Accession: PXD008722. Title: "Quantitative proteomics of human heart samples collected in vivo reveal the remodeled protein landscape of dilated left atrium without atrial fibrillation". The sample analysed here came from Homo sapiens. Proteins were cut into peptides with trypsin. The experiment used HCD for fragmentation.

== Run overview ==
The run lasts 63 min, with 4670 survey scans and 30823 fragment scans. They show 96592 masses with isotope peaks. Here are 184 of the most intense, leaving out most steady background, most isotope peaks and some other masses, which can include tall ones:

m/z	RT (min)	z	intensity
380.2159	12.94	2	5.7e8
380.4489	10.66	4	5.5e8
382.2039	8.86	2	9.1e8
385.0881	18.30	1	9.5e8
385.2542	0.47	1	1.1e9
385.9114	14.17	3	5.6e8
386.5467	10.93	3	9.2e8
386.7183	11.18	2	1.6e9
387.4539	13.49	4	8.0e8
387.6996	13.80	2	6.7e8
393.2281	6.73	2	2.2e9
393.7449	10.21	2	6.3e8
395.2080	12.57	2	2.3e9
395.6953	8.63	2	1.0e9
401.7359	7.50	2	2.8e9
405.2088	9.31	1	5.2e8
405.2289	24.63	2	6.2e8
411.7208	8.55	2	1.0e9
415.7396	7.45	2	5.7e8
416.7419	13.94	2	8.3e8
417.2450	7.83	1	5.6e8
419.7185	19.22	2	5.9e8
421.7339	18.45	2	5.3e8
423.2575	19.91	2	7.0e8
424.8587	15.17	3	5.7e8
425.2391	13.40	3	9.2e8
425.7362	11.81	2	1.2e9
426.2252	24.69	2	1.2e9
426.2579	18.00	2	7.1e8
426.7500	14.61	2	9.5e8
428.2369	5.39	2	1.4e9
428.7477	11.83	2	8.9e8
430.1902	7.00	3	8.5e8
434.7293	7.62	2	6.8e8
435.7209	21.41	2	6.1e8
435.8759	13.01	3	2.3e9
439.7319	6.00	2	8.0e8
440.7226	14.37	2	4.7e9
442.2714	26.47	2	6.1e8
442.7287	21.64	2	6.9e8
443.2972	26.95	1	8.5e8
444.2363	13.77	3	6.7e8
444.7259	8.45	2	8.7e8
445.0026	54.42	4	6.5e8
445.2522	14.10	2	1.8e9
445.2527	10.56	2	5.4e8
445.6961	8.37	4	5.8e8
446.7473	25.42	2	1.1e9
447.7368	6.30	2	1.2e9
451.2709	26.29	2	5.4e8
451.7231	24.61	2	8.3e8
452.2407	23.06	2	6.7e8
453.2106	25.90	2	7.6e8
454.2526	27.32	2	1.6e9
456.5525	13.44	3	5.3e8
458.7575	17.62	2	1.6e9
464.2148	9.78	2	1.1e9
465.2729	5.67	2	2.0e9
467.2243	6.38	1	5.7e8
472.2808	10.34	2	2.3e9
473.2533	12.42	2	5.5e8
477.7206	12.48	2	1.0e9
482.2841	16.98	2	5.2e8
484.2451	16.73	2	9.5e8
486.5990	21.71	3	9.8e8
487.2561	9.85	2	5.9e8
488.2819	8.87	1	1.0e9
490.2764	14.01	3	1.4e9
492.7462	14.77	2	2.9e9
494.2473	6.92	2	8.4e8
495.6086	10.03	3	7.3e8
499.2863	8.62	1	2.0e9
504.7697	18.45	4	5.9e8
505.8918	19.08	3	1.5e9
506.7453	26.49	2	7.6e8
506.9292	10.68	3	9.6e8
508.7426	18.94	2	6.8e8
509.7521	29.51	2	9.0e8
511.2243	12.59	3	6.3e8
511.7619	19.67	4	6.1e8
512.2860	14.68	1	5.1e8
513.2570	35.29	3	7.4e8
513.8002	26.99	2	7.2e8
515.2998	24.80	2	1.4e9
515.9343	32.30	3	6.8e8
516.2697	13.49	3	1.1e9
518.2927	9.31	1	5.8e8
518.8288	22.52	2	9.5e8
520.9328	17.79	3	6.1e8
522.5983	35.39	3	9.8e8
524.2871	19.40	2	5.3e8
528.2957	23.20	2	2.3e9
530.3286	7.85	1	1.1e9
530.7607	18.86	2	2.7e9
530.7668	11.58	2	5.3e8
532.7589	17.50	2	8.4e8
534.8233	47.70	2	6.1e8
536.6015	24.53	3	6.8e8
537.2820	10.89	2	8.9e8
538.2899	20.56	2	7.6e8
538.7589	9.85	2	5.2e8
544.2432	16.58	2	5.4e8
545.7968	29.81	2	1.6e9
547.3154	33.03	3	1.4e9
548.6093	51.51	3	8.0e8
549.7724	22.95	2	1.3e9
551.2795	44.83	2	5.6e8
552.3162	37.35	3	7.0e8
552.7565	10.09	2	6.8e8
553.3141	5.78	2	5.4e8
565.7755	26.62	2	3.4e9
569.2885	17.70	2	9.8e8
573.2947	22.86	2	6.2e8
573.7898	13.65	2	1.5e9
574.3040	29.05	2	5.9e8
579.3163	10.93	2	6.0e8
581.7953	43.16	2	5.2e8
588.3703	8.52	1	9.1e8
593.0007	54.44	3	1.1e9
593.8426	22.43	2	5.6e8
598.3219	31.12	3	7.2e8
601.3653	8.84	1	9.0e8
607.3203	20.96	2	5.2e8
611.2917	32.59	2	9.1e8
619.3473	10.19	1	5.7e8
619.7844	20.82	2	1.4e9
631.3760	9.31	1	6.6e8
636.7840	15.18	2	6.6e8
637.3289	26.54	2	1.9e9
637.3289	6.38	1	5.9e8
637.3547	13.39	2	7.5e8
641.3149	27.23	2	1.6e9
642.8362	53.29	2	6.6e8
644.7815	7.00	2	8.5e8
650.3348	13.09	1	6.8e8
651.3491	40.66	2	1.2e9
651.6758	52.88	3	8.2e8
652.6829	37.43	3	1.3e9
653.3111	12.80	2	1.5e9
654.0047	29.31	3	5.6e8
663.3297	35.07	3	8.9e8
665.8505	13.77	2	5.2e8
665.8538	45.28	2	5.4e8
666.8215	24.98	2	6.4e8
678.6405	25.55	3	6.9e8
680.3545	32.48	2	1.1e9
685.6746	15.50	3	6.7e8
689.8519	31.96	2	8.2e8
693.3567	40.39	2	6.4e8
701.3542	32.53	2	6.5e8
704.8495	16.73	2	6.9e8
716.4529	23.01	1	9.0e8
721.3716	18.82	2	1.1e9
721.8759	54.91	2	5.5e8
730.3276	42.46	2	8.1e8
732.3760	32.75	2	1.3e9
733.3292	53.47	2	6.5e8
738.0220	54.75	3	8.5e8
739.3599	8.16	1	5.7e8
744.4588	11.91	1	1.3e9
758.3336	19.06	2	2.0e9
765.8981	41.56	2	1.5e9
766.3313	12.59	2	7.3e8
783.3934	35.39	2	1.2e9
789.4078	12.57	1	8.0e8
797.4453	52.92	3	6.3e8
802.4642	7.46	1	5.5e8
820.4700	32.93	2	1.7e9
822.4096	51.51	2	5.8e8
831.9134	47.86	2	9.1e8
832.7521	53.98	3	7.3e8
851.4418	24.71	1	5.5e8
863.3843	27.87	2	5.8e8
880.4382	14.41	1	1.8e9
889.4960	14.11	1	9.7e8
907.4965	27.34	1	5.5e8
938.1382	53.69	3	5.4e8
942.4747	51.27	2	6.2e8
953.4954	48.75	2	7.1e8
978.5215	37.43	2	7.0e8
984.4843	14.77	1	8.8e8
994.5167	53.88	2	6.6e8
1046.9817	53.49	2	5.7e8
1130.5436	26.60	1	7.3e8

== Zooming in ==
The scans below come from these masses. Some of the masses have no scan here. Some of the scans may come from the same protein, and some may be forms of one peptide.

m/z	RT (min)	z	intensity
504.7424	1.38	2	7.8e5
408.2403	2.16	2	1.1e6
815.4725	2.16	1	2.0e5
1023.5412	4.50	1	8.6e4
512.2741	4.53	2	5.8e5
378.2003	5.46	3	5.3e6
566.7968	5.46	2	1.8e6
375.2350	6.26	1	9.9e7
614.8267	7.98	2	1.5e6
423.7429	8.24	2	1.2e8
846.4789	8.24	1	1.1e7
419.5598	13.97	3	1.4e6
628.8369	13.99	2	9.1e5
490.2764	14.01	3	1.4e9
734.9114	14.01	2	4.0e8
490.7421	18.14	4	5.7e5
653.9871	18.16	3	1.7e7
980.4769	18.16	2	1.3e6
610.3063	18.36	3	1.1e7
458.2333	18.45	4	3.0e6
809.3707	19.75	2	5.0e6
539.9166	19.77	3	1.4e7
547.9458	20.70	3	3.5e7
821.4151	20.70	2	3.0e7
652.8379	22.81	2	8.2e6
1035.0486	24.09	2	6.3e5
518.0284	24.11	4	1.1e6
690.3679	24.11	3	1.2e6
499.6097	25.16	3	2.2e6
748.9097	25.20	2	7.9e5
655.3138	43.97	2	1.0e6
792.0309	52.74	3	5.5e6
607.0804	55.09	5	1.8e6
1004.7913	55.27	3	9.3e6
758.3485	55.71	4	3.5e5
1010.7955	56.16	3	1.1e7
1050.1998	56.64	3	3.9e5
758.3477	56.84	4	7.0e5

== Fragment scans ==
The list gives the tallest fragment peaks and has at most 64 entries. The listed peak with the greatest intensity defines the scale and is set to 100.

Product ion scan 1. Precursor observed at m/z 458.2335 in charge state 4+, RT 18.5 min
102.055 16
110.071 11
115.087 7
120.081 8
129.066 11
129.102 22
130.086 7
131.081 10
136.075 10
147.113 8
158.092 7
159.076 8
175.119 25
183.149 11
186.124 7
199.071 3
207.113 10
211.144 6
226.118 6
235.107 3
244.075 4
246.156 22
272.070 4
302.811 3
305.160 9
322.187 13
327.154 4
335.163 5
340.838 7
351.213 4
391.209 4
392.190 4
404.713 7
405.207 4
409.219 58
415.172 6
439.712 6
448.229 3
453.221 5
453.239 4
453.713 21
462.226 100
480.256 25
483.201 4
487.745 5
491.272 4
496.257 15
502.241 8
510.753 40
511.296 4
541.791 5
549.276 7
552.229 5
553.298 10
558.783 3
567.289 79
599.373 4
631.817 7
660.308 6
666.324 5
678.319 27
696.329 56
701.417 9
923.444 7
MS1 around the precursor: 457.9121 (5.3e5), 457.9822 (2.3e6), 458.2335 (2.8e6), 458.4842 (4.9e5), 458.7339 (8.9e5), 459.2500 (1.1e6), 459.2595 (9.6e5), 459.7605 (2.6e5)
ID: DKKHHYNPLESASFR selected as M+1
ID confidence: 98%
Source protein: Nebulette (NEBL, O76041)
Fragment ions: 175.119 y1 +R | 322.187 y2 +F | 409.219 y3 +S | 480.256 y4 +A | 567.289 y5 +S | 696.329 y6 +E | 405.207 b6^2+ | 923.444 b7 +N | 462.226 b7^2+ | 510.753 b8^2+ +P | 340.838 b8^3+ | 631.817 b10^2+ +LE | 158.092 y1-NH3 | 305.160 y2-NH3 | 391.209 y3-H2O | 392.190 y3-NH3 | 549.276 y5-H2O | 678.319 y6-H2O | 226.118 b2-H2O | 491.272 b4-H2O | 453.221 b7-H2O^2+ | 453.713 b7-NH3^2+ | 502.241 b8-NH3^2+ | 558.783 b9-NH3^2+ | 666.324 b11-H2O^2+ | 131.081 internal-SA-CO | 159.076 internal-SA | 183.149 internal-PL-CO | 207.113 internal-SF-CO | 211.144 internal-PL | 235.107 internal-SF | 415.172 internal-HYN | 552.229 internal-HHYN | 102.055 immonium E | 110.071 immonium H | 120.081 immonium F | 136.075 immonium Y

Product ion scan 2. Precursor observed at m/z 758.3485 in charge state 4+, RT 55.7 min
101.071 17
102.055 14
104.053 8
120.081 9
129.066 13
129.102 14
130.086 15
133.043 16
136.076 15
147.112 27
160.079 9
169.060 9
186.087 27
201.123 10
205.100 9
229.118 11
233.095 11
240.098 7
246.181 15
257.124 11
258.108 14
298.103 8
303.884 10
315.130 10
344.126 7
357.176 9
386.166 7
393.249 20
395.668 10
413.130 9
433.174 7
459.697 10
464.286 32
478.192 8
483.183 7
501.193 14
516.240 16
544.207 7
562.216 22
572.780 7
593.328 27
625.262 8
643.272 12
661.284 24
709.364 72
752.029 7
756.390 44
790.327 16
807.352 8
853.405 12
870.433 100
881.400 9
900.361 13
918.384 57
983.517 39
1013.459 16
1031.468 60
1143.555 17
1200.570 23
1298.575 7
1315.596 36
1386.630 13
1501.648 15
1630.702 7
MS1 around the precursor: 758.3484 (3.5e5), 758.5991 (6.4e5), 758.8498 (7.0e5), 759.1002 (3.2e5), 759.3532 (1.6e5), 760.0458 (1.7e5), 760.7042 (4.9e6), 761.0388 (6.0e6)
ID: MTEAEVEQLLAGQEDAN(deam)GC(cam)INYEAFVK
ID confidence: 99%
Source protein: Myosin light chain 4 (MYL4, P12829)
Fragment ions: 147.112 y1 +K | 246.181 y2 +V | 393.249 y3 +F | 464.286 y4 +A | 593.328 y5 +E | 756.390 y6 +Y | 870.433 y7 +N | 983.517 y8 +I | 1143.555 y9 +C(cam) | 1200.570 y10 +G | 1315.596 y11 +N(deam) | 1386.630 y12 +A | 1501.648 y13 +D | 1630.702 y14 +E | 233.095 b2 +MT | 433.174 b4 +EA | 562.216 b5 +E | 661.284 b6 +V | 790.327 b7 +E | 918.384 b8 +Q | 1031.468 b9 +L | 129.102 y1-H2O | 130.086 y1-NH3 | 853.405 y7-NH3 | 1298.575 y11-NH3 | 344.126 b3-H2O | 544.207 b5-H2O | 643.272 b6-H2O | 1013.459 b9-H2O | 205.100 a2 | 129.066 internal-AG | 186.087 internal-GQ | 201.123 internal-EV-CO | 229.118 internal-EV | 240.098 internal-EQ-H2O | 257.124 internal-AGQ | 258.108 internal-EQ | 315.130 internal-GQE | 357.176 internal-VEQ | 386.166 internal-AGQE | 478.192 internal-NYEA | 101.071 immonium Q | 102.055 immonium E | 104.053 immonium M | 120.081 immonium F | 133.043 immonium C(cam) | 136.076 immonium Y

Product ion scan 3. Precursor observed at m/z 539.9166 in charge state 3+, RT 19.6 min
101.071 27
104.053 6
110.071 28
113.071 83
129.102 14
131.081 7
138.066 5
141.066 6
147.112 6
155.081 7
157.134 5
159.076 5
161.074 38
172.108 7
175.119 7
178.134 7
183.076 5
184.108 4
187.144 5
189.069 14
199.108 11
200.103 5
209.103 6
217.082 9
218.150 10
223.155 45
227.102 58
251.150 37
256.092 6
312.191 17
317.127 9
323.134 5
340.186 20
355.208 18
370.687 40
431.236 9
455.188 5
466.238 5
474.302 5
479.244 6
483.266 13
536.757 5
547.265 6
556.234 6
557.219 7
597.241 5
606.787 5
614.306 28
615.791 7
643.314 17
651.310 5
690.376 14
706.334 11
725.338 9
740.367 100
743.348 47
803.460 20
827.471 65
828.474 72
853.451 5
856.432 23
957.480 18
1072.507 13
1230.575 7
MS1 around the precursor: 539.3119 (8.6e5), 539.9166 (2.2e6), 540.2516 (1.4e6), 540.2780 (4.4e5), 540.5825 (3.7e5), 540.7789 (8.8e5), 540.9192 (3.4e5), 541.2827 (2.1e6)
ID: GMQAGTDTLEMQHAK
ID confidence: 99%
Source protein: Nebulette (NEBL, O76041)
Fragment ions: 147.112 y1 +K | 218.150 y2 +A | 355.208 y3 +H | 483.266 y4 +Q | 614.306 y5 +M | 743.348 y6 +E | 856.432 y7 +L | 957.480 y8 +T | 479.244 y8^2+ | 1072.507 y9 +D | 536.757 y9^2+ | 1230.575 y11 +GT | 615.791 y11^2+ | 651.310 y12^2+ +A | 189.069 b2 +GM | 317.127 b3 +Q | 129.102 y1-H2O | 466.238 y4-NH3 | 725.338 y6-H2O | 606.787 y11-H2O^2+ | 706.334 y13-H2O^2+ | 161.074 a2 | 101.071 immonium Q | 104.053 immonium M | 110.071 immonium H

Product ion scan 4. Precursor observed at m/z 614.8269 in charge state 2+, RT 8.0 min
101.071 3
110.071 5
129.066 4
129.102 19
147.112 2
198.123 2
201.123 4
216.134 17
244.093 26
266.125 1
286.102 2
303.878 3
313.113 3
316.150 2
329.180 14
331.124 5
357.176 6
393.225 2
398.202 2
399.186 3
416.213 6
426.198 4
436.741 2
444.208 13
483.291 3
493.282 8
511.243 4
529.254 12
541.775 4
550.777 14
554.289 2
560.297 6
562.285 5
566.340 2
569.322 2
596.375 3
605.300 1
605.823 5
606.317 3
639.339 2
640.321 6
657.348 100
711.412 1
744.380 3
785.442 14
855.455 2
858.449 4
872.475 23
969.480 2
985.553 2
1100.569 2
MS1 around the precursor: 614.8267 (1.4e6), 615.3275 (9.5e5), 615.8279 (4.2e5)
ID: GADLSKPPC(cam)RK
ID confidence: 99%
Source protein: Arginyl-tRNA--protein transferase 1 (ATE1, O95260)
Fragment ions: 147.112 y1 +K | 560.297 y4 +PC(cam)R | 657.348 y5 +P | 329.180 y5^2+ | 785.442 y6 +K | 393.225 y6^2+ | 872.475 y7 +S | 436.741 y7^2+ | 985.553 y8 +L | 493.282 y8^2+ | 129.066 b2 +GA | 244.093 b3 +D | 357.176 b4 +L | 444.208 b5 +S | 541.775 b10^2+ | 129.102 y1-H2O | 640.321 y5-NH3 | 855.455 y7-NH3 | 426.198 b5-H2O | 554.289 b6-H2O | 101.071 a2 | 416.213 a5 | 605.823 p-H2O^2+ | 606.317 p-NH3^2+ | 198.123 internal-SK-H2O | 201.123 internal-LS | 216.134 internal-SK | 316.150 internal-DLS | 511.243 internal-PPC(cam)R

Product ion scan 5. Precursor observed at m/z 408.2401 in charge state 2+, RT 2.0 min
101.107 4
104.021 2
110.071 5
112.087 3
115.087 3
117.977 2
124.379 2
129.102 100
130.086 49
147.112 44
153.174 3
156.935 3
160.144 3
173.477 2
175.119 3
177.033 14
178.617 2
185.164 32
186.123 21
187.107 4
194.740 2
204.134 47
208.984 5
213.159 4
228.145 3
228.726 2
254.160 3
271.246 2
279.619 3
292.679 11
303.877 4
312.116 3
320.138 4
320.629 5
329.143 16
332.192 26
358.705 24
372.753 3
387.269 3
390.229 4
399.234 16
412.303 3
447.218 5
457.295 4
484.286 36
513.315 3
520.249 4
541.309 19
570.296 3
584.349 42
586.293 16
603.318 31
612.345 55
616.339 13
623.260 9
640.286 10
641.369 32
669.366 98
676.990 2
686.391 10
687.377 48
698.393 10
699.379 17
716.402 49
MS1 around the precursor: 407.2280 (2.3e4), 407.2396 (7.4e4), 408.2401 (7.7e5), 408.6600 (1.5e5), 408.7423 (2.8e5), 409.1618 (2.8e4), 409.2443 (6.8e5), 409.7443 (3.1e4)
ID: VLRDGAGK
ID confidence: 99%
Source protein: Growth factor receptor-bound protein 2 (GRB2, P62993)
Fragment ions: 147.112 y1 +K | 204.134 y2 +G | 332.192 y4 +GA | 447.218 y5 +D | 603.318 y6 +R | 716.402 y7 +L | 358.705 y7^2+ | 213.159 b2 +VL | 484.286 b4 +RD | 541.309 b5 +G | 612.345 b6 +A | 669.366 b7 +G | 129.102 y1-H2O | 130.086 y1-NH3 | 186.123 y2-H2O | 187.107 y2-NH3 | 586.293 y6-NH3 | 698.393 y7-H2O | 699.379 y7-NH3 | 185.164 a2 | 513.315 a5 | 584.349 a6 | 641.369 a7 | 399.234 p-H2O^2+ | 101.107 immonium K | 112.087 immonium R-NH3

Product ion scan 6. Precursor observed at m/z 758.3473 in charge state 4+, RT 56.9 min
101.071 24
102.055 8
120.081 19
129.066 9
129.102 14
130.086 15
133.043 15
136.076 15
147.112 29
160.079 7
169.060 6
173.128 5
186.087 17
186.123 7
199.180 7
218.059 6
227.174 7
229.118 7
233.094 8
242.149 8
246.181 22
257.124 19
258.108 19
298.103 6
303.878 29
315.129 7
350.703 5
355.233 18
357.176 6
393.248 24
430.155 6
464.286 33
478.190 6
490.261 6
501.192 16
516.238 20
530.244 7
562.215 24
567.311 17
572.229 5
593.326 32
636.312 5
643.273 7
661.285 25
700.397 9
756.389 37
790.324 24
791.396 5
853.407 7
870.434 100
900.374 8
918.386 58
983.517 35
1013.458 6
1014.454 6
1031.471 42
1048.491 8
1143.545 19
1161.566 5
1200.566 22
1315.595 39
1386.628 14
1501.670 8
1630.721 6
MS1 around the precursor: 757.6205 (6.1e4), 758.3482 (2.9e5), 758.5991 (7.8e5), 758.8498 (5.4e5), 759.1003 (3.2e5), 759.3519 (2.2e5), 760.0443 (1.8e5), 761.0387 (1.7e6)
The same precursor as scan 2. The peaks in common include scan 2's y7, y8, y9, y10, y11, y12, y13 and y14.
ID: MTEAEVEQLLAGQEDAN(deam)GC(cam)INYEAFVK
ID confidence: 98%
Source protein: Myosin light chain 4 (MYL4, P12829)
Fragment ions: 147.112 y1 +K | 246.181 y2 +V | 393.248 y3 +F | 464.286 y4 +A | 593.326 y5 +E | 756.389 y6 +Y | 870.434 y7 +N | 983.517 y8 +I | 1143.545 y9 +C(cam) | 1200.566 y10 +G | 1315.595 y11 +N(deam) | 1386.628 y12 +A | 1501.670 y13 +D | 1630.721 y14 +E | 233.094 b2 +MT | 562.215 b5 +EAE | 661.285 b6 +V | 790.324 b7 +E | 918.386 b8 +Q | 1031.471 b9 +L | 129.102 y1-H2O | 130.086 y1-NH3 | 853.407 y7-NH3 | 1048.491 y19-NH3^2+ | 643.273 b6-H2O | 900.374 b8-H2O | 1013.458 b9-H2O | 1014.454 b9-NH3 | 129.066 internal-AG | 186.087 internal-GQ | 199.180 internal-LL-CO | 218.059 internal-GC(cam) | 227.174 internal-LL | 229.118 internal-EV | 242.149 internal-QL | 257.124 internal-AGQ | 258.108 internal-EQ | 315.129 internal-GQE | 355.233 internal-QLL | 357.176 internal-VEQ | 430.155 internal-GQED | 478.190 internal-NYEA | 101.071 immonium Q | 102.055 immonium E | 120.081 immonium F | 133.043 immonium C(cam) | 136.076 immonium Y

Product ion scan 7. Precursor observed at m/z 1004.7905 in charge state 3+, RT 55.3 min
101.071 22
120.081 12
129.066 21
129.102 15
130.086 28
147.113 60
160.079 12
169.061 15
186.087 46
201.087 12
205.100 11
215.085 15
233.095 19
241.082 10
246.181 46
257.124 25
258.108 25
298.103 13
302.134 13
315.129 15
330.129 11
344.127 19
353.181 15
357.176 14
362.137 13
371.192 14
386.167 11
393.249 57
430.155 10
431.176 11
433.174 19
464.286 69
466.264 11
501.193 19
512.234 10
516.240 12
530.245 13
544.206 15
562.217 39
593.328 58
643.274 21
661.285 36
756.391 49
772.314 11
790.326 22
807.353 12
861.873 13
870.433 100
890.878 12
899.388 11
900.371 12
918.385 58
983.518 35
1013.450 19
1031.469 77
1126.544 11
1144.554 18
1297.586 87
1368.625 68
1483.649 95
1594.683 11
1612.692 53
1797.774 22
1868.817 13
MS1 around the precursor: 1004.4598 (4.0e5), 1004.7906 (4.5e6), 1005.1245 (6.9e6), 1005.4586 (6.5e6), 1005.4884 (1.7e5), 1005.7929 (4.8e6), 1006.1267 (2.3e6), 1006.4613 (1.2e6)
Relative to scan 6, this peptide measures about 18.01 Da lighter. Recurring here: scan 6's y1, y2, y3, y4, y5, y6, y7 and y8. Moved by the same mass: that scan's y11 to 1297.586, y12 to 1368.625, y13 to 1483.649, y14 to 1612.692.
ID: MTEAEVEQLLAGQEDAN(-nh3)GC(cam)INYEAFVK
ID confidence: 75%
Source protein: Myosin light chain 4 (MYL4, P12829), if the peptide is right
Fragment ions: 147.113 y1 +K | 246.181 y2 +V | 393.249 y3 +F | 464.286 y4 +A | 593.328 y5 +E | 756.391 y6 +Y | 870.433 y7 +N | 983.518 y8 +I | 1297.586 y11 +N(-nh3)GC(cam) | 1368.625 y12 +A | 1483.649 y13 +D | 1612.692 y14 +E | 1797.774 y16 +GQ | 899.388 y16^2+ | 1868.817 y17 +A | 233.095 b2 +MT | 362.137 b3 +E | 433.174 b4 +A | 562.217 b5 +E | 661.285 b6 +V | 790.326 b7 +E | 918.385 b8 +Q | 1031.469 b9 +L | 1144.554 b10 +L | 129.102 y1-H2O | 130.086 y1-NH3 | 1594.683 y14-H2O | 861.873 y15-H2O^2+ | 890.878 y16-NH3^2+ | 215.085 b2-H2O | 344.127 b3-H2O | 544.206 b5-H2O | 643.274 b6-H2O | 772.314 b7-H2O | 900.371 b8-H2O | 1013.450 b9-H2O | 1126.544 b10-H2O | 205.100 a2 | 129.066 internal-AG | 169.061 internal-AN(-nh3) | 186.087 internal-GQ | 201.087 internal-EA | 257.124 internal-AGQ | 258.108 internal-EQ | 302.134 internal-TEA | 315.129 internal-GQE | 330.129 internal-EAE | 353.181 internal-EQL-H2O | 357.176 internal-VEQ | 371.192 internal-EQL | 386.167 internal-AGQE | 430.155 internal-GQED | 431.176 internal-TEAE | 101.071 immonium Q | 120.081 immonium F

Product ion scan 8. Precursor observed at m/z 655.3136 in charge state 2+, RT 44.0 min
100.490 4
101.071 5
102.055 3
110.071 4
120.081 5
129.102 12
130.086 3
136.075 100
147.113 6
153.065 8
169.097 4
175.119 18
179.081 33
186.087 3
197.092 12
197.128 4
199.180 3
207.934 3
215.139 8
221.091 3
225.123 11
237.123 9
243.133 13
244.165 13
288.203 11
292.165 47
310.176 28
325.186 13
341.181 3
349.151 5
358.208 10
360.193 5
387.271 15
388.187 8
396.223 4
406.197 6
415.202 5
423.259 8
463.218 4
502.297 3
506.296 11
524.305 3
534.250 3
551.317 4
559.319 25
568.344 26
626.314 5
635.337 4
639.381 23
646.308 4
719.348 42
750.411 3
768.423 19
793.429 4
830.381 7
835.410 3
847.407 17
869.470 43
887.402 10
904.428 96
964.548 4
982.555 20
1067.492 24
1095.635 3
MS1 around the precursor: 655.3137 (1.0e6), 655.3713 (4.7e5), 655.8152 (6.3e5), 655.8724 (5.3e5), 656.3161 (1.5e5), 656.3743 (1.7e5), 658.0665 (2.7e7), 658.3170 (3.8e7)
ID: (fo)-ITYGQC(cam)GDVLR
ID confidence: 70%
Runners-up: IT(fo)YGQC(cam)GDVLR (15%)
Source protein: Myosin light chain 4 (MYL4, P12829) (or a close relative)
Fragment ions, taking the likeliest candidate: 175.119 y1 +R | 288.203 y2 +L | 387.271 y3 +V | 502.297 y4 +D | 559.319 y5 +G | 719.348 y6 +C(cam) | 847.407 y7 +Q | 904.428 y8 +G | 1067.492 y9 +Y | 534.250 y9^2+ | 243.133 b2 +(fo)-IT | 406.197 b3 +Y | 463.218 b4 +G | 830.381 y7-NH3 | 415.202 y7-H2O^2+ | 887.402 y8-NH3 | 225.123 b2-H2O | 388.187 b3-H2O | 215.139 a2 | 646.308 p-H2O^2+ | 186.087 internal-GQ | 221.091 internal-YG | 349.151 internal-YGQ | 101.071 immonium Q | 136.075 immonium Y

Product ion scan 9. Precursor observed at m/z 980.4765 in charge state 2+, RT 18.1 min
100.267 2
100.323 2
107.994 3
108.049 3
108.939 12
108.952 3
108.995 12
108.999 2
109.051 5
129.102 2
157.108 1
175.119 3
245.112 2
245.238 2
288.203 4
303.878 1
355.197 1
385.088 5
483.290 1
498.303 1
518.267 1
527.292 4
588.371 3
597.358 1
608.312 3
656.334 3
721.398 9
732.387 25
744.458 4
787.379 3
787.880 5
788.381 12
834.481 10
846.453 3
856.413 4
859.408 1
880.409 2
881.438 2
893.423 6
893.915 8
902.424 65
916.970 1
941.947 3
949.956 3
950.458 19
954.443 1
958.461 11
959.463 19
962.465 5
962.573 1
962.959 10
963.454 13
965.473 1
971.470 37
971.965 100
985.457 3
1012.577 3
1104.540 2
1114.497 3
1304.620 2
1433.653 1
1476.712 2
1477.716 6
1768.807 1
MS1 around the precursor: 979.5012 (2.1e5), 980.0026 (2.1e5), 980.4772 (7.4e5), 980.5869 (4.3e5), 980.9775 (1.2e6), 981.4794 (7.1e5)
ID: RQLEEAEEEATRANASR
ID confidence: 99%
Source protein: Myosin-10 (MYH10, P35580)
Fragment ions: 175.119 y1 +R | 518.267 y5 | 846.453 y8 +ATR | 1104.540 y10 +EE | 1304.620 y12 +AE | 1433.653 y13 +E | 902.424 y16^2+ +QLE | 527.292 b4 | 656.334 b5 +E | 856.413 b7 +AE | 985.457 b8 +E | 1114.497 b9 +E | 893.423 b16^2+ | 157.108 y1-H2O | 958.461 y9-NH3 | 893.915 y16-NH3^2+ | 1768.807 b16-NH3 | 971.470 p-H2O^2+ | 971.965 p-NH3^2+

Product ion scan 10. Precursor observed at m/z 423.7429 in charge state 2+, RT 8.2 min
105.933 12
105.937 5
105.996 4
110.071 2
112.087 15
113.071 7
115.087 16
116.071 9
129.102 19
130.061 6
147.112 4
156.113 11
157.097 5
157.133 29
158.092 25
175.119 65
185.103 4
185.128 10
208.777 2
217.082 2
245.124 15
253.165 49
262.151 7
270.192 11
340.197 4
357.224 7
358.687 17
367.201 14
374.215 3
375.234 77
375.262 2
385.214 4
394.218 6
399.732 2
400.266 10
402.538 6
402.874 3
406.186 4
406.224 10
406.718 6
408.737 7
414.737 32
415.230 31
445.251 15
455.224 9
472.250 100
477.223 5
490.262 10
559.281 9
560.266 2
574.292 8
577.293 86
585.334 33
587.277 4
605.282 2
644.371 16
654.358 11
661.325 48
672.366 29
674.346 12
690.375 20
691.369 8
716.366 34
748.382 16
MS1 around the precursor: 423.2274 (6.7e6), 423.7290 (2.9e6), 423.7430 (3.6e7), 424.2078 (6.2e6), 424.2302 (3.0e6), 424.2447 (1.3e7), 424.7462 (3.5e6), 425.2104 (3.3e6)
ID: LRSDLSR
ID confidence: 90%
Source protein: Myosin-6 (MYH6, P13533) (or a close relative)
Fragment ions: 175.119 y1 +R | 262.151 y2 +S | 375.234 y3 +L | 490.262 y4 +D | 577.293 y5 +S | 367.201 y6^2+ +R | 270.192 b2 +LR | 357.224 b3 +S | 472.250 b4 +D | 585.334 b5 +L | 672.366 b6 +S | 158.092 y1-NH3 | 245.124 y2-NH3 | 559.281 y5-H2O | 560.266 y5-NH3 | 716.366 y6-NH3 | 358.687 y6-NH3^2+ | 253.165 b2-NH3 | 340.197 b3-NH3 | 455.224 b4-NH3 | 654.358 b6-H2O | 644.371 a6 | 414.737 p-H2O^2+ | 415.230 p-NH3^2+ | 112.087 immonium R-NH3

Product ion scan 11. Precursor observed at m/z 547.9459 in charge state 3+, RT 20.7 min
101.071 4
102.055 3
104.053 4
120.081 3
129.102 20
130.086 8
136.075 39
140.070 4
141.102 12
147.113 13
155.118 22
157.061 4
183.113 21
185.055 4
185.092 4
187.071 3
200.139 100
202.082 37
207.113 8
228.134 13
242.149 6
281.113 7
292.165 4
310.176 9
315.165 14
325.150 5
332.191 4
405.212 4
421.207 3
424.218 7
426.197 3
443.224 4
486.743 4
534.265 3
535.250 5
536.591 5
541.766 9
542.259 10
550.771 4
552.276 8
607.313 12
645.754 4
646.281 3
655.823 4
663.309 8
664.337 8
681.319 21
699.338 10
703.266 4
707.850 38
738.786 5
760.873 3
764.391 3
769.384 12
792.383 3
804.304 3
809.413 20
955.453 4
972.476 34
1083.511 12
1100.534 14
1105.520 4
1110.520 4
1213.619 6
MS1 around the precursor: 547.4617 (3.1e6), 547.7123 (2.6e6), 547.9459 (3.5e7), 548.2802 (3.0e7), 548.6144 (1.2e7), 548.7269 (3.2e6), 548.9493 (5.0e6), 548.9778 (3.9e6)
ID: NISNLQYKEQNYK
ID confidence: 99%
Source protein: Nebulette (NEBL, O76041)
Fragment ions: 147.113 y1 +K | 310.176 y2 +Y | 424.218 y3 +N | 552.276 y4 +Q | 681.319 y5 +E | 809.413 y6 +K | 405.212 y6^2+ | 972.476 y7 +Y | 486.743 y7^2+ | 1100.534 y8 +Q | 550.771 y8^2+ | 1213.619 y9 +L | 607.313 y9^2+ | 664.337 y10^2+ +N | 443.224 y10^3+ | 707.850 y11^2+ +S | 764.391 y12^2+ +I | 228.134 b2 +NI | 315.165 b3 +S | 129.102 y1-H2O | 130.086 y1-NH3 | 292.165 y2-H2O | 534.265 y4-H2O | 535.250 y4-NH3 | 663.309 y5-H2O | 792.383 y6-NH3 | 955.453 y7-NH3 | 1083.511 y8-NH3 | 541.766 y8-H2O^2+ | 542.259 y8-NH3^2+ | 655.823 y10-NH3^2+ | 699.338 y11-NH3^2+ | 200.139 a2 | 202.082 internal-SN | 242.149 internal-LQ | 421.207 internal-YKE | 101.071 immonium Q | 102.055 immonium E | 136.075 immonium Y

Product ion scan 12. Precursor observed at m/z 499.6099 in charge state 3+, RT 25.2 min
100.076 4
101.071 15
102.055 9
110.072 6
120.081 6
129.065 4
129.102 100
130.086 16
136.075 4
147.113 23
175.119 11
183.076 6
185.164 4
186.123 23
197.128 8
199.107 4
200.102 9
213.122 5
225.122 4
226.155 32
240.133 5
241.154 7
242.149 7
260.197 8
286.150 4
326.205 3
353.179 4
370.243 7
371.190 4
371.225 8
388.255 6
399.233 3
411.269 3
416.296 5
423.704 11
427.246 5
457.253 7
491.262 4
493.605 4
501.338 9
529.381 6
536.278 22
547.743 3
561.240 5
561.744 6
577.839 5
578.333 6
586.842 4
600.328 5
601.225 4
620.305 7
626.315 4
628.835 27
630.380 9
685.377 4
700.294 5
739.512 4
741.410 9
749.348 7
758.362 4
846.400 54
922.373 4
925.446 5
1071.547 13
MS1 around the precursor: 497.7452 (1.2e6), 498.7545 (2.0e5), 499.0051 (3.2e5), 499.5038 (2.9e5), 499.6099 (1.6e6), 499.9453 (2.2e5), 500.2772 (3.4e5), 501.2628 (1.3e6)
ID: (fo)-VLGKPKPEEMNVK
ID confidence: 85%
Source protein: Myosin light chain 4 (MYL4, P12829)
Fragment ions: 147.113 y1 +K | 491.262 y4 +MNV | 620.305 y5 +E | 749.348 y6 +E | 846.400 y7 +P | 423.704 y7^2+ | 1071.547 y9 +PK | 536.278 y9^2+ | 600.328 y10^2+ +K | 628.835 y11^2+ +G | 685.377 y12^2+ +L | 457.253 y12^3+ | 241.154 b2 +(fo)-VL | 129.102 y1-H2O | 130.086 y1-NH3 | 100.076 a1 | 493.605 p-H2O^3+ | 411.269 internal-GKPK | 601.225 internal-PEEMN | 700.294 internal-PEEMNV | 102.055 immonium E

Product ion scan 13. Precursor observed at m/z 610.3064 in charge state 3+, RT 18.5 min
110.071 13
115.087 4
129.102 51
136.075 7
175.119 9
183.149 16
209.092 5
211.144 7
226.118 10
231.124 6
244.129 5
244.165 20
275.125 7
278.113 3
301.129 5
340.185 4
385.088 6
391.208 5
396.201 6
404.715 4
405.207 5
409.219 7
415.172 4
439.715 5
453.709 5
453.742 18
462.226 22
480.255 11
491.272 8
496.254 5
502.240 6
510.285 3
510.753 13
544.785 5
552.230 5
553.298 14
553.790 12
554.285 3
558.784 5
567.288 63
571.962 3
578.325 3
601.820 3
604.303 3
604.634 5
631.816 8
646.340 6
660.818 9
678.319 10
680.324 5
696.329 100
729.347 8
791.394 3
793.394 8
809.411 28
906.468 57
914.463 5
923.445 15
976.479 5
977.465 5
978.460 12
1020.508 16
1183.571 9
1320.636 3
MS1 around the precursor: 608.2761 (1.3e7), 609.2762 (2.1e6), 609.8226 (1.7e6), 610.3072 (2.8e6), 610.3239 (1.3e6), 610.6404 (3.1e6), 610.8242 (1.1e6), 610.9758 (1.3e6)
ID: DKKHHYNPLESASFR
ID confidence: 99%
Source protein: Nebulette (NEBL, O76041)
Fragment ions: 175.119 y1 +R | 409.219 y3 +SF | 480.255 y4 +A | 567.288 y5 +S | 696.329 y6 +E | 906.468 y8 +PL | 1183.571 y10 +YN | 1320.636 y11 +H | 660.818 y11^2+ | 729.347 y12^2+ +H | 793.394 y13^2+ +K | 571.962 y14^3+ +K | 244.129 b2 +DK | 646.340 b5 +KHH | 809.411 b6 +Y | 405.207 b6^2+ | 923.445 b7 +N | 462.226 b7^2+ | 1020.508 b8 +P | 510.753 b8^2+ | 631.816 b10^2+ +LE | 391.208 y3-H2O | 678.319 y6-H2O | 226.118 b2-H2O | 491.272 b4-H2O | 791.394 b6-H2O | 396.201 b6-H2O^2+ | 453.709 b7-NH3^2+ | 502.240 b8-NH3^2+ | 558.784 b9-NH3^2+ | 604.303 p-H2O^3+ | 604.634 p-NH3^3+ | 183.149 internal-PL-CO | 211.144 internal-PL | 275.125 internal-HH | 278.113 internal-YN | 301.129 internal-HY | 340.185 internal-PLE | 415.172 internal-HYN | 552.230 internal-HHYN | 110.071 immonium H | 136.075 immonium Y

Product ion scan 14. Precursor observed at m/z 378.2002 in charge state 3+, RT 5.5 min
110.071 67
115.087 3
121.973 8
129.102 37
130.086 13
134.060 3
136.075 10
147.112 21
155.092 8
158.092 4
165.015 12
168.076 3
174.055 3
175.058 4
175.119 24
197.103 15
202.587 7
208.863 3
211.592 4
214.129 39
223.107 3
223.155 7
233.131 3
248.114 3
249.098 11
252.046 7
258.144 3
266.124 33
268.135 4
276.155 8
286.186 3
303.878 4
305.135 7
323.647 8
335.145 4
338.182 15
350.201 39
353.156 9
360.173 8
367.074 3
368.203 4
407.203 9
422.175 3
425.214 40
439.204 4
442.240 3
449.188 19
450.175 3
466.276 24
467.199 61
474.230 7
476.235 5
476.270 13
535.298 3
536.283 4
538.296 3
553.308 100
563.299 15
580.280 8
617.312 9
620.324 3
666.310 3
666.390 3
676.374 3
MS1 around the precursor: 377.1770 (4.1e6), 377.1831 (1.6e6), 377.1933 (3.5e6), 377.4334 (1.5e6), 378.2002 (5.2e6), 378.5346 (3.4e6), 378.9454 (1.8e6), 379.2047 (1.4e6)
ID: HQSNISYRK
ID confidence: 99%
Source protein: Nebulette (NEBL, O76041)
Fragment ions: 147.112 y1 +K | 466.276 y3 +YR | 553.308 y4 +S | 666.390 y5 +I | 266.124 b2 +HQ | 353.156 b3 +S | 467.199 b4 +N | 580.280 b5 +I | 129.102 y1-H2O | 130.086 y1-NH3 | 286.186 y2-NH3 | 535.298 y4-H2O | 536.283 y4-NH3 | 248.114 b2-H2O | 249.098 b2-NH3 | 335.145 b3-H2O | 168.076 b3-H2O^2+ | 449.188 b4-H2O | 450.175 b4-NH3 | 439.204 a4 | 407.203 internal-SYR | 110.071 immonium H | 136.075 immonium Y

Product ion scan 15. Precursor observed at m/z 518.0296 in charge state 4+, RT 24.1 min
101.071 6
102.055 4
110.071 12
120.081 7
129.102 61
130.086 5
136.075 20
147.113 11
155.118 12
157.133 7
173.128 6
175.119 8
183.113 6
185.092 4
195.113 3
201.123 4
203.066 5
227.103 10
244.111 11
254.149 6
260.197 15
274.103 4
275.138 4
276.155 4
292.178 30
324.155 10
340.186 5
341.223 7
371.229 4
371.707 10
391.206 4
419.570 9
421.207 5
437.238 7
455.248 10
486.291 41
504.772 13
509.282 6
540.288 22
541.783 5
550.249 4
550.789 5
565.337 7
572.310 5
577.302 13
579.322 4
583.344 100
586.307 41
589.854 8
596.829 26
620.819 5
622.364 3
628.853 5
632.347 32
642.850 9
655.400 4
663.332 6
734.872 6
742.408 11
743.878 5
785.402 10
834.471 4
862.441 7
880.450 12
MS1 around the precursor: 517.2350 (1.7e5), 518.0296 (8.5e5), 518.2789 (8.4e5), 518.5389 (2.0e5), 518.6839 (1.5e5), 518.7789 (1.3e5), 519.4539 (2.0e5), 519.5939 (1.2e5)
ID: YKEEIKHATAISDPPELK
ID confidence: 99%
Source protein: Nebulette (NEBL, O76041)
Fragment ions: 147.113 y1 +K | 260.197 y2 +L | 486.291 y4 +PE | 583.344 y5 +P | 292.178 y5^2+ | 785.402 y7 +SD | 421.207 b3 +YKE | 550.249 b4 +E | 663.332 b5 +I | 550.789 b9^2+ | 586.307 b10^2+ +A | 391.206 b10^3+ | 642.850 b11^2+ +I | 743.878 b13^2+ +SD | 129.102 y1-H2O | 130.086 y1-NH3 | 371.229 y3-H2O | 565.337 y5-H2O | 275.138 b2-NH3 | 541.783 b9-H2O^2+ | 577.302 b10-H2O^2+ | 734.872 b13-H2O^2+ | 173.128 internal-IS-CO | 183.113 internal-IS-H2O | 195.113 internal-PP | 201.123 internal-IS | 203.066 internal-SD | 227.103 internal-PE | 324.155 internal-PPE | 340.186 internal-PEL | 437.238 internal-PPEL | 102.055 immonium E | 110.071 immonium H | 136.075 immonium Y

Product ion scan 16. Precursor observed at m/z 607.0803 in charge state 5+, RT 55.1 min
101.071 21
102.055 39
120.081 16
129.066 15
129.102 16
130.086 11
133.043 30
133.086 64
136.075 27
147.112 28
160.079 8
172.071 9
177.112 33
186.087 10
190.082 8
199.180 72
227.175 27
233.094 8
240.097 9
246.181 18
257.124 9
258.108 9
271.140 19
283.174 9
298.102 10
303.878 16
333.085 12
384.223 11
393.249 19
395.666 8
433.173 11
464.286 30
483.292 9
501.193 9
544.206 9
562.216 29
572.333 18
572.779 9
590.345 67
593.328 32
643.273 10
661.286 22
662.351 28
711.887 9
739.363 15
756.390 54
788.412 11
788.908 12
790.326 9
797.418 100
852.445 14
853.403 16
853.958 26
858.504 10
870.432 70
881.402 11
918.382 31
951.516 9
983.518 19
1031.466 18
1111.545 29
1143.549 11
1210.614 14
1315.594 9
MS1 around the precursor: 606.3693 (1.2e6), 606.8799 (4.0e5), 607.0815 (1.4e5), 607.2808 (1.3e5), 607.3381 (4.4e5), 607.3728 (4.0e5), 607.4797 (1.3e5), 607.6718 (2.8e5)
ID: MTEAEVEQLLAGQEDAN(deam)GC(cam)INYEAFVK selected as M+1
ID confidence: 90%
Source protein: Myosin light chain 4 (MYL4, P12829)
Fragment ions: 147.112 y1 +K | 246.181 y2 +V | 393.249 y3 +F | 464.286 y4 +A | 593.328 y5 +E | 756.390 y6 +Y | 870.432 y7 +N | 983.518 y8 +I | 1143.549 y9 +C(cam) | 1315.594 y11 +N(deam)G | 233.094 b2 +MT | 433.173 b4 +EA | 562.216 b5 +E | 661.286 b6 +V | 790.326 b7 +E | 918.382 b8 +Q | 1031.466 b9 +L | 129.102 y1-H2O | 130.086 y1-NH3 | 739.363 y6-NH3 | 853.403 y7-NH3 | 544.206 b5-H2O | 643.273 b6-H2O | 257.124 internal-AGQ | 333.085 internal-N(deam)GC(cam) | 101.071 immonium Q | 102.055 immonium E | 120.081 immonium F | 133.043 immonium C(cam) | 136.075 immonium Y

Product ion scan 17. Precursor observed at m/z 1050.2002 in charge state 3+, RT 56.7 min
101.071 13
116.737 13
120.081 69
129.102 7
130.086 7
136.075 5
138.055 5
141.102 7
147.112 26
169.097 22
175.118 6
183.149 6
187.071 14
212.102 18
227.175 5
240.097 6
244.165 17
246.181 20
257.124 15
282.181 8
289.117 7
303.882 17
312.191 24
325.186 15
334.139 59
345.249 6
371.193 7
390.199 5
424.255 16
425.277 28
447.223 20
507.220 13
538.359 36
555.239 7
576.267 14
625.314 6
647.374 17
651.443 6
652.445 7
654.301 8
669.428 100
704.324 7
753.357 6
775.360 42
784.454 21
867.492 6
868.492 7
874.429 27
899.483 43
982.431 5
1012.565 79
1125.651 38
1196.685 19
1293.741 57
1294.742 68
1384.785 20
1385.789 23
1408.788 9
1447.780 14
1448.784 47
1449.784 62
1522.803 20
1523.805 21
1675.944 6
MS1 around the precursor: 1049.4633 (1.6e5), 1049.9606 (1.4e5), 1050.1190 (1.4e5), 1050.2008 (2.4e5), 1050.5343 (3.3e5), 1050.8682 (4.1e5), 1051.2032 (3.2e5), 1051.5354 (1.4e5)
ID: DAFLEQAVSYQQFVDNPAIIDDPNLVVK
ID confidence: 99%
Source protein: Phosphatidate phosphatase LPIN1 (LPIN1, Q14693)
Fragment ions: 147.112 y1 +K | 246.181 y2 +V | 345.249 y3 +V | 669.428 y6 +PNL | 784.454 y7 +D | 899.483 y8 +D | 1012.565 y9 +I | 1125.651 y10 +I | 1196.685 y11 +A | 1293.741 y12 +P | 647.374 y12^2+ | 1522.803 y14 +DN | 187.071 b2 +DA | 334.139 b3 +F | 447.223 b4 +L | 576.267 b5 +E | 704.324 b6 +Q | 775.360 b7 +A | 874.429 b8 +V | 129.102 y1-H2O | 130.086 y1-NH3 | 141.102 internal-PA-CO | 169.097 internal-PA | 212.102 internal-NP | 227.175 internal-II | 257.124 internal-QQ | 282.181 internal-PAI | 325.186 internal-PNL | 371.193 internal-LEQ | 390.199 internal-FLE | 424.255 internal-PNLV | 507.220 internal-SYQQ | 625.314 internal-PAIIDD | 101.071 immonium Q | 120.081 immonium F | 136.075 immonium Y | 1294.742 y12 13C | 1523.805 y14 13C

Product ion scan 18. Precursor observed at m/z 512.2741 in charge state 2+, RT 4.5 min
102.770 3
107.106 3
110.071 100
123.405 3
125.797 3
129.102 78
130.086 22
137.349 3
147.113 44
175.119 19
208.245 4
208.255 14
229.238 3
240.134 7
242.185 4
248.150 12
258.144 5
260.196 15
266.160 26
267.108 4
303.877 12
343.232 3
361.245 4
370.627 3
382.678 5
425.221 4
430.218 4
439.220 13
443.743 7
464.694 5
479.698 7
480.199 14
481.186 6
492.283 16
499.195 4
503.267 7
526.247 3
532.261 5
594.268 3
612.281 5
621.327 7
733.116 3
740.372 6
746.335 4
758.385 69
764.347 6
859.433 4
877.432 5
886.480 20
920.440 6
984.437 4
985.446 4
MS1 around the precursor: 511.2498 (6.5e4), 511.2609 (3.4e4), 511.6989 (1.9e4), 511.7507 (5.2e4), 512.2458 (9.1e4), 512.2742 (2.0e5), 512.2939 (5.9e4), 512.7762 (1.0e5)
ID: HKHEMTLK
ID confidence: 99%
Source protein: Cyclic AMP-responsive element-binding protein 5 (CREB5, Q02930) (or a close relative)
Fragment ions: 147.113 y1 +K | 260.196 y2 +L | 361.245 y3 +T | 492.283 y4 +M | 621.327 y5 +E | 758.385 y6 +H | 886.480 y7 +K | 443.743 y7^2+ | 266.160 b2 +HK | 532.261 b4 +HE | 764.347 b6 +MT | 382.678 b6^2+ | 877.432 b7 +L | 439.220 b7^2+ | 129.102 y1-H2O | 130.086 y1-NH3 | 242.185 y2-H2O | 343.232 y3-H2O | 740.372 y6-H2O | 248.150 b2-H2O | 746.335 b6-H2O | 430.218 b7-H2O^2+ | 503.267 p-H2O^2+ | 267.108 internal-HE | 499.195 internal-HEMT | 110.071 immonium H

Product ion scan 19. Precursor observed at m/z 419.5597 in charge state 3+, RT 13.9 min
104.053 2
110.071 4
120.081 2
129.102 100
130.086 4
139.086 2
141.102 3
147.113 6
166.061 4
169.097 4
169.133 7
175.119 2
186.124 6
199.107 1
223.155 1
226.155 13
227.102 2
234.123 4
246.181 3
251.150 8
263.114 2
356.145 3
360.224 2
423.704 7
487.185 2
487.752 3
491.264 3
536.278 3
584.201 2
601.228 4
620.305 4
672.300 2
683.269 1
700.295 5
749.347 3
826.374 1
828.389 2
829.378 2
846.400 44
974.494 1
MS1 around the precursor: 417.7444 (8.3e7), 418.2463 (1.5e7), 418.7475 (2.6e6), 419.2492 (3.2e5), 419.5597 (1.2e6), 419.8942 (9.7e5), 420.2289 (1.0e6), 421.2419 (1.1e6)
Against scan 12, this peptide measures about 240.15 Da lighter. Shared peaks include that scan's y1, y4, y5, y6, y7, y7^2+ and y9^2+.
ID: GKPKPEEMNVK
ID confidence: 99%
Source protein: Myosin light chain 4 (MYL4, P12829)
Fragment ions: 147.113 y1 +K | 246.181 y2 +V | 360.224 y3 +N | 491.264 y4 +M | 620.305 y5 +E | 749.347 y6 +E | 846.400 y7 +P | 423.704 y7^2+ | 974.494 y8 +K | 487.752 y8^2+ | 536.278 y9^2+ +P | 186.124 b2 +GK | 129.102 y1-H2O | 130.086 y1-NH3 | 828.389 y7-H2O | 829.378 y7-NH3 | 169.097 b2-NH3 | 356.145 internal-PEE | 487.185 internal-PEEM | 601.228 internal-PEEMN | 700.295 internal-PEEMNV | 104.053 immonium M

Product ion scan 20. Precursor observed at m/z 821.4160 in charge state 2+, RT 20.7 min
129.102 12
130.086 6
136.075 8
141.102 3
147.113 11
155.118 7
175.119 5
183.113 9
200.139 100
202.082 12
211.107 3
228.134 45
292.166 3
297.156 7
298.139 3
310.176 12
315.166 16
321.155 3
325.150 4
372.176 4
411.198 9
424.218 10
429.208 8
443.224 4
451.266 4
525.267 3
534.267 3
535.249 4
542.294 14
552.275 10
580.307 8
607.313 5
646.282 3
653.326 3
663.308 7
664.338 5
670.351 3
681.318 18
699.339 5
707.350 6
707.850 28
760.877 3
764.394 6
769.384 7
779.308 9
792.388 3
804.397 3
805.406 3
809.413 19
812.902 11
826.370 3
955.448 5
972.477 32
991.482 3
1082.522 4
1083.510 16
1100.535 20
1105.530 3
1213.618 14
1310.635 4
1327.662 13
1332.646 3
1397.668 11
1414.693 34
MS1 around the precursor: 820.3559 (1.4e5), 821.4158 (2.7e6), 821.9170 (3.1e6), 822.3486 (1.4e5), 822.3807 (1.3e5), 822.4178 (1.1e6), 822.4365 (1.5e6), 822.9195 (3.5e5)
The same neutral mass as scan 11, in a different charge state and at about the same time. The peaks in common include that scan's y6, y7, y8, y9, y9^2+, y10^2+, y11^2+ and y12^2+.
ID: NISNLQYKEQNYK
ID confidence: 99%
Source protein: Nebulette (NEBL, O76041)
Fragment ions: 147.113 y1 +K | 310.176 y2 +Y | 424.218 y3 +N | 552.275 y4 +Q | 681.318 y5 +E | 809.413 y6 +K | 972.477 y7 +Y | 1100.535 y8 +Q | 1213.618 y9 +L | 607.313 y9^2+ | 1327.662 y10 +N | 664.338 y10^2+ | 1414.693 y11 +S | 707.850 y11^2+ | 764.394 y12^2+ +I | 228.134 b2 +NI | 315.166 b3 +S | 429.208 b4 +N | 542.294 b5 +L | 670.351 b6 +Q | 1332.646 b11 | 129.102 y1-H2O | 130.086 y1-NH3 | 292.166 y2-H2O | 534.267 y4-H2O | 535.249 y4-NH3 | 663.308 y5-H2O | 792.388 y6-NH3 | 955.448 y7-NH3 | 1082.522 y8-H2O | 1083.510 y8-NH3 | 1310.635 y10-NH3 | 1397.668 y11-NH3 | 699.339 y11-NH3^2+ | 211.107 b2-NH3 | 297.156 b3-H2O | 298.139 b3-NH3 | 411.198 b4-H2O | 525.267 b5-NH3 | 653.326 b6-NH3 | 200.139 a2 | 812.902 p-NH3^2+ | 202.082 internal-SN | 443.224 internal-SNLQ | 136.075 immonium Y

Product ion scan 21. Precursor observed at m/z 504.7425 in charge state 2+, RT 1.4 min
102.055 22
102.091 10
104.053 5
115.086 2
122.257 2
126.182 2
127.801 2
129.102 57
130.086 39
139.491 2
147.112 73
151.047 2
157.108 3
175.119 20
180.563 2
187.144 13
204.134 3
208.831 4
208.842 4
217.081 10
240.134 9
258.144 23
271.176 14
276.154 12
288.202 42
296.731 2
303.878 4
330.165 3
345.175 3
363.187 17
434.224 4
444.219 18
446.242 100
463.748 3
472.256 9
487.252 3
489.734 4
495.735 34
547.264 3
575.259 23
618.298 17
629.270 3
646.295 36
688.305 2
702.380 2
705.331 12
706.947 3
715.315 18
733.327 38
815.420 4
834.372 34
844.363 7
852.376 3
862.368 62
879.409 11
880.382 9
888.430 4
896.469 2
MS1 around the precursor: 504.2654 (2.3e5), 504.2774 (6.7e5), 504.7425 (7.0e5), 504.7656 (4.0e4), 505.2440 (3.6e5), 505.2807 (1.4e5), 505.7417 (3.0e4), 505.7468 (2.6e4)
ID: RASEMASEK
ID confidence: 99%
Source protein: Nebulette (NEBL, O76041)
Fragment ions: 147.112 y1 +K | 276.154 y2 +E | 363.187 y3 +S | 434.224 y4 +A | 852.376 y8 | 444.219 b4 | 575.259 b5 +M | 646.295 b6 +A | 733.327 b7 +S | 862.368 b8 +E | 129.102 y1-H2O | 130.086 y1-NH3 | 258.144 y2-H2O | 345.175 y3-H2O | 629.270 b6-NH3 | 715.315 b7-H2O | 844.363 b8-H2O | 547.264 a5 | 618.298 a6 | 705.331 a7 | 834.372 a8 | 495.735 p-H2O^2+ | 217.081 internal-SE | 102.055 immonium E | 104.053 immonium M

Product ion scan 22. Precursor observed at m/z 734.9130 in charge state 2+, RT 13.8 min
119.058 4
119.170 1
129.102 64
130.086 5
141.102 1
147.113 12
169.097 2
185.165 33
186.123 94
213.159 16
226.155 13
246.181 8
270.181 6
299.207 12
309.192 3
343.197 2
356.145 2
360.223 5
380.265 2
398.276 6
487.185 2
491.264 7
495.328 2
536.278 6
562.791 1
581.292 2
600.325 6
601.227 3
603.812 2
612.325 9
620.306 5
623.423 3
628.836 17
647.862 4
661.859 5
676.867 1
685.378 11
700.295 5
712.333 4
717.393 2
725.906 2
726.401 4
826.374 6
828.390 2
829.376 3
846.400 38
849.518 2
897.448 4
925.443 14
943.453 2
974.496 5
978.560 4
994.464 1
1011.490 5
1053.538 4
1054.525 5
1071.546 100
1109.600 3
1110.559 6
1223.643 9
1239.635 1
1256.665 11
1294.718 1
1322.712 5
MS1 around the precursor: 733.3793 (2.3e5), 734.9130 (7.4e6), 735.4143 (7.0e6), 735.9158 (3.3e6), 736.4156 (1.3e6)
Compared with scan 12, this peptide measures about 28.00 Da lighter. Shared peaks include that scan's y4, y5, y7, y9, y9^2+, y10^2+, y11^2+ and y12^2+. Shifted by that mass: that scan's b2 to 213.159.
ID: VLGKPKPEEMNVK
ID confidence: 99%
Source protein: Myosin light chain 4 (MYL4, P12829)
Fragment ions: 147.113 y1 +K | 246.181 y2 +V | 360.223 y3 +N | 491.264 y4 +M | 620.306 y5 +E | 846.400 y7 +PE | 974.496 y8 +K | 1071.546 y9 +P | 536.278 y9^2+ | 600.325 y10^2+ +K | 1256.665 y11 +G | 628.836 y11^2+ | 685.378 y12^2+ +L | 213.159 b2 +VL | 270.181 b3 +G | 398.276 b4 +K | 495.328 b5 +P | 623.423 b6 +K | 849.518 b8 +PE | 978.560 b9 +E | 1109.600 b10 +M | 1223.643 b11 +N | 612.325 b11^2+ | 1322.712 b12 +V | 661.859 b12^2+ | 129.102 y1-H2O | 130.086 y1-NH3 | 343.197 y3-NH3 | 828.390 y7-H2O | 829.376 y7-NH3 | 1053.538 y9-H2O | 1054.525 y9-NH3 | 1239.635 y11-NH3 | 676.867 y12-NH3^2+ | 380.265 b4-H2O | 603.812 b11-NH3^2+ | 185.165 a2 | 1294.718 a12 | 725.906 p-H2O^2+ | 726.401 p-NH3^2+ | 186.123 internal-GK | 226.155 internal-KP | 299.207 internal-LGK | 356.145 internal-PEE | 487.185 internal-PEEM | 581.292 internal-PKPEE | 601.227 internal-PEEMN | 700.295 internal-PEEMNV | 712.333 internal-PKPEEM

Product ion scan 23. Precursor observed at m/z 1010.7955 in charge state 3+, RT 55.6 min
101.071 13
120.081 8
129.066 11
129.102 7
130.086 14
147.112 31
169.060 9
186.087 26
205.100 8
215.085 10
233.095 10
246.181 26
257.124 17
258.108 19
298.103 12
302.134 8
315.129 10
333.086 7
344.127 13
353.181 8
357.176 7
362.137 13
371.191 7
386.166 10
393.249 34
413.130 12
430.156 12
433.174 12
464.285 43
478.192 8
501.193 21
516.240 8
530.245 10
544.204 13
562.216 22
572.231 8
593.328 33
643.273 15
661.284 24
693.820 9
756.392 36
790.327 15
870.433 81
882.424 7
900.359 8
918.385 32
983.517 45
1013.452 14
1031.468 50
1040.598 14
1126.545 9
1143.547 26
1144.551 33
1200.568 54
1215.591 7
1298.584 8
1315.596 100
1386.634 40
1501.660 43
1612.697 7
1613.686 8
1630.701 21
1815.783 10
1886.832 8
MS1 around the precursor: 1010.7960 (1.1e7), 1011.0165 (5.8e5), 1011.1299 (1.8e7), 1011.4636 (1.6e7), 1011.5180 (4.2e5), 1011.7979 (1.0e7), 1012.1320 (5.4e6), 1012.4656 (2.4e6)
Same neutral mass as scan 2, at another charge and at about the same time. The peaks in common include scan 2's y7, y8, y9, y10, y11, y12, y13 and y14.
ID: MTEAEVEQLLAGQEDAN(deam)GC(cam)INYEAFVK
ID confidence: 99%
Source protein: Myosin light chain 4 (MYL4, P12829)
Fragment ions: 147.112 y1 +K | 246.181 y2 +V | 393.249 y3 +F | 464.285 y4 +A | 593.328 y5 +E | 756.392 y6 +Y | 870.433 y7 +N | 983.517 y8 +I | 1143.547 y9 +C(cam) | 1200.568 y10 +G | 1315.596 y11 +N(deam) | 1386.634 y12 +A | 693.820 y12^2+ | 1501.660 y13 +D | 1630.701 y14 +E | 1815.783 y16 +GQ | 1886.832 y17 +A | 233.095 b2 +MT | 362.137 b3 +E | 433.174 b4 +A | 562.216 b5 +E | 661.284 b6 +V | 790.327 b7 +E | 918.385 b8 +Q | 1031.468 b9 +L | 1144.551 b10 +L | 1215.591 b11 +A | 129.102 y1-H2O | 130.086 y1-NH3 | 1612.697 y14-H2O | 1613.686 y14-NH3 | 215.085 b2-H2O | 344.127 b3-H2O | 544.204 b5-H2O | 643.273 b6-H2O | 1013.452 b9-H2O | 1126.545 b10-H2O | 205.100 a2 | 129.066 internal-AG | 186.087 internal-GQ | 257.124 internal-AGQ | 258.108 internal-EQ | 302.134 internal-TEA | 315.129 internal-GQE | 333.086 internal-N(deam)GC(cam) | 353.181 internal-EQL-H2O | 357.176 internal-VEQ | 371.191 internal-EQL | 386.166 internal-AGQE | 430.156 internal-GQED | 478.192 internal-NYEA | 101.071 immonium Q | 120.081 immonium F

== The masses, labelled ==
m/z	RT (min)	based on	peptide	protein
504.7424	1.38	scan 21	RASEMASEK	NEBL
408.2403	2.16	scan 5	VLRDGAGK	GRB2
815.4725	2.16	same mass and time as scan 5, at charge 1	VLRDGAGK	GRB2
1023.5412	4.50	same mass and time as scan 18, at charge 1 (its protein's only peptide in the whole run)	HKHEMTLK	CREB5 (or a close relative) (rests on one peptide)
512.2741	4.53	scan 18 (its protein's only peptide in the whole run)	HKHEMTLK	CREB5 (or a close relative) (rests on one peptide)
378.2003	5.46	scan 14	HQSNISYRK	NEBL
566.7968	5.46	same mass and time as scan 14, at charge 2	HQSNISYRK	NEBL
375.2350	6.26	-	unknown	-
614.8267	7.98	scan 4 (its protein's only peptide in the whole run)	GADLSKPPC(cam)RK	ATE1 (rests on one peptide)
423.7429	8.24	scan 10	LRSDLSR	MYH6 (or a close relative)
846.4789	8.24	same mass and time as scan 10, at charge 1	LRSDLSR	MYH6 (or a close relative)
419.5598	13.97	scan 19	GKPKPEEMNVK	MYL4
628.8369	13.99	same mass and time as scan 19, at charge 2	GKPKPEEMNVK	MYL4
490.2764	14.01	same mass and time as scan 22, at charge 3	VLGKPKPEEMNVK	MYL4
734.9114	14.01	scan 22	VLGKPKPEEMNVK	MYL4
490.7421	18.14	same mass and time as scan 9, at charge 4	RQLEEAEEEATRANASR	MYH10
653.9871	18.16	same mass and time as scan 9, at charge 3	RQLEEAEEEATRANASR	MYH10
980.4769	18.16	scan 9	RQLEEAEEEATRANASR	MYH10
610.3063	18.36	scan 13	DKKHHYNPLESASFR	NEBL
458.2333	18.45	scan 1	DKKHHYNPLESASFR selected as M+1	NEBL
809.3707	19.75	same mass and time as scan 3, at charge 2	GMQAGTDTLEMQHAK	NEBL
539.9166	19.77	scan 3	GMQAGTDTLEMQHAK	NEBL
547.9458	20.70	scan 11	NISNLQYKEQNYK	NEBL
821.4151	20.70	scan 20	NISNLQYKEQNYK	NEBL
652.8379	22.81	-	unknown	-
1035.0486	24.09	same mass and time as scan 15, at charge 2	YKEEIKHATAISDPPELK	NEBL
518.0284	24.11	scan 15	YKEEIKHATAISDPPELK	NEBL
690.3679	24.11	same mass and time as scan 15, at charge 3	YKEEIKHATAISDPPELK	NEBL
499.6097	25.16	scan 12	(fo)-VLGKPKPEEMNVK	MYL4
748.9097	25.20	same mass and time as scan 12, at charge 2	(fo)-VLGKPKPEEMNVK	MYL4
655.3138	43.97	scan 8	(fo)-ITYGQC(cam)GDVLR (site uncertain)	MYL4 (or a close relative)
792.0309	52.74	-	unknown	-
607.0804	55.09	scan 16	MTEAEVEQLLAGQEDAN(deam)GC(cam)INYEAFVK selected as M+1	MYL4
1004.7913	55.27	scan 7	MTEAEVEQLLAGQEDAN(-nh3)GC(cam)INYEAFVK (uncertain)	MYL4, if the peptide is right
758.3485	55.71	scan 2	MTEAEVEQLLAGQEDAN(deam)GC(cam)INYEAFVK	MYL4
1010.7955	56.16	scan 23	MTEAEVEQLLAGQEDAN(deam)GC(cam)INYEAFVK	MYL4
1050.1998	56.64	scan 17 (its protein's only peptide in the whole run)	DAFLEQAVSYQQFVDNPAIIDDPNLVVK	LPIN1 (rests on one peptide)
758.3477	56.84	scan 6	MTEAEVEQLLAGQEDAN(deam)GC(cam)INYEAFVK	MYL4

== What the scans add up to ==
- Scans 1, 3, 11, 13, 14, 15, 20 and 21: 6 peptides of Nebulette (NEBL, O76041). These scans cover residues 157-165, 241-255, 439-447, 461-475, 626-643 and 651-663 of its 1014 residues.
- Scans 2, 6, 8, 12, 16, 19, 22 and 23: 4 peptides of Myosin light chain 4 (MYL4, P12829). These scans cover residues 73-83, 97-109 and 166-192 of its 197 residues. 1 of the peptides could also come from a close relative. Scan 7 may belong here too.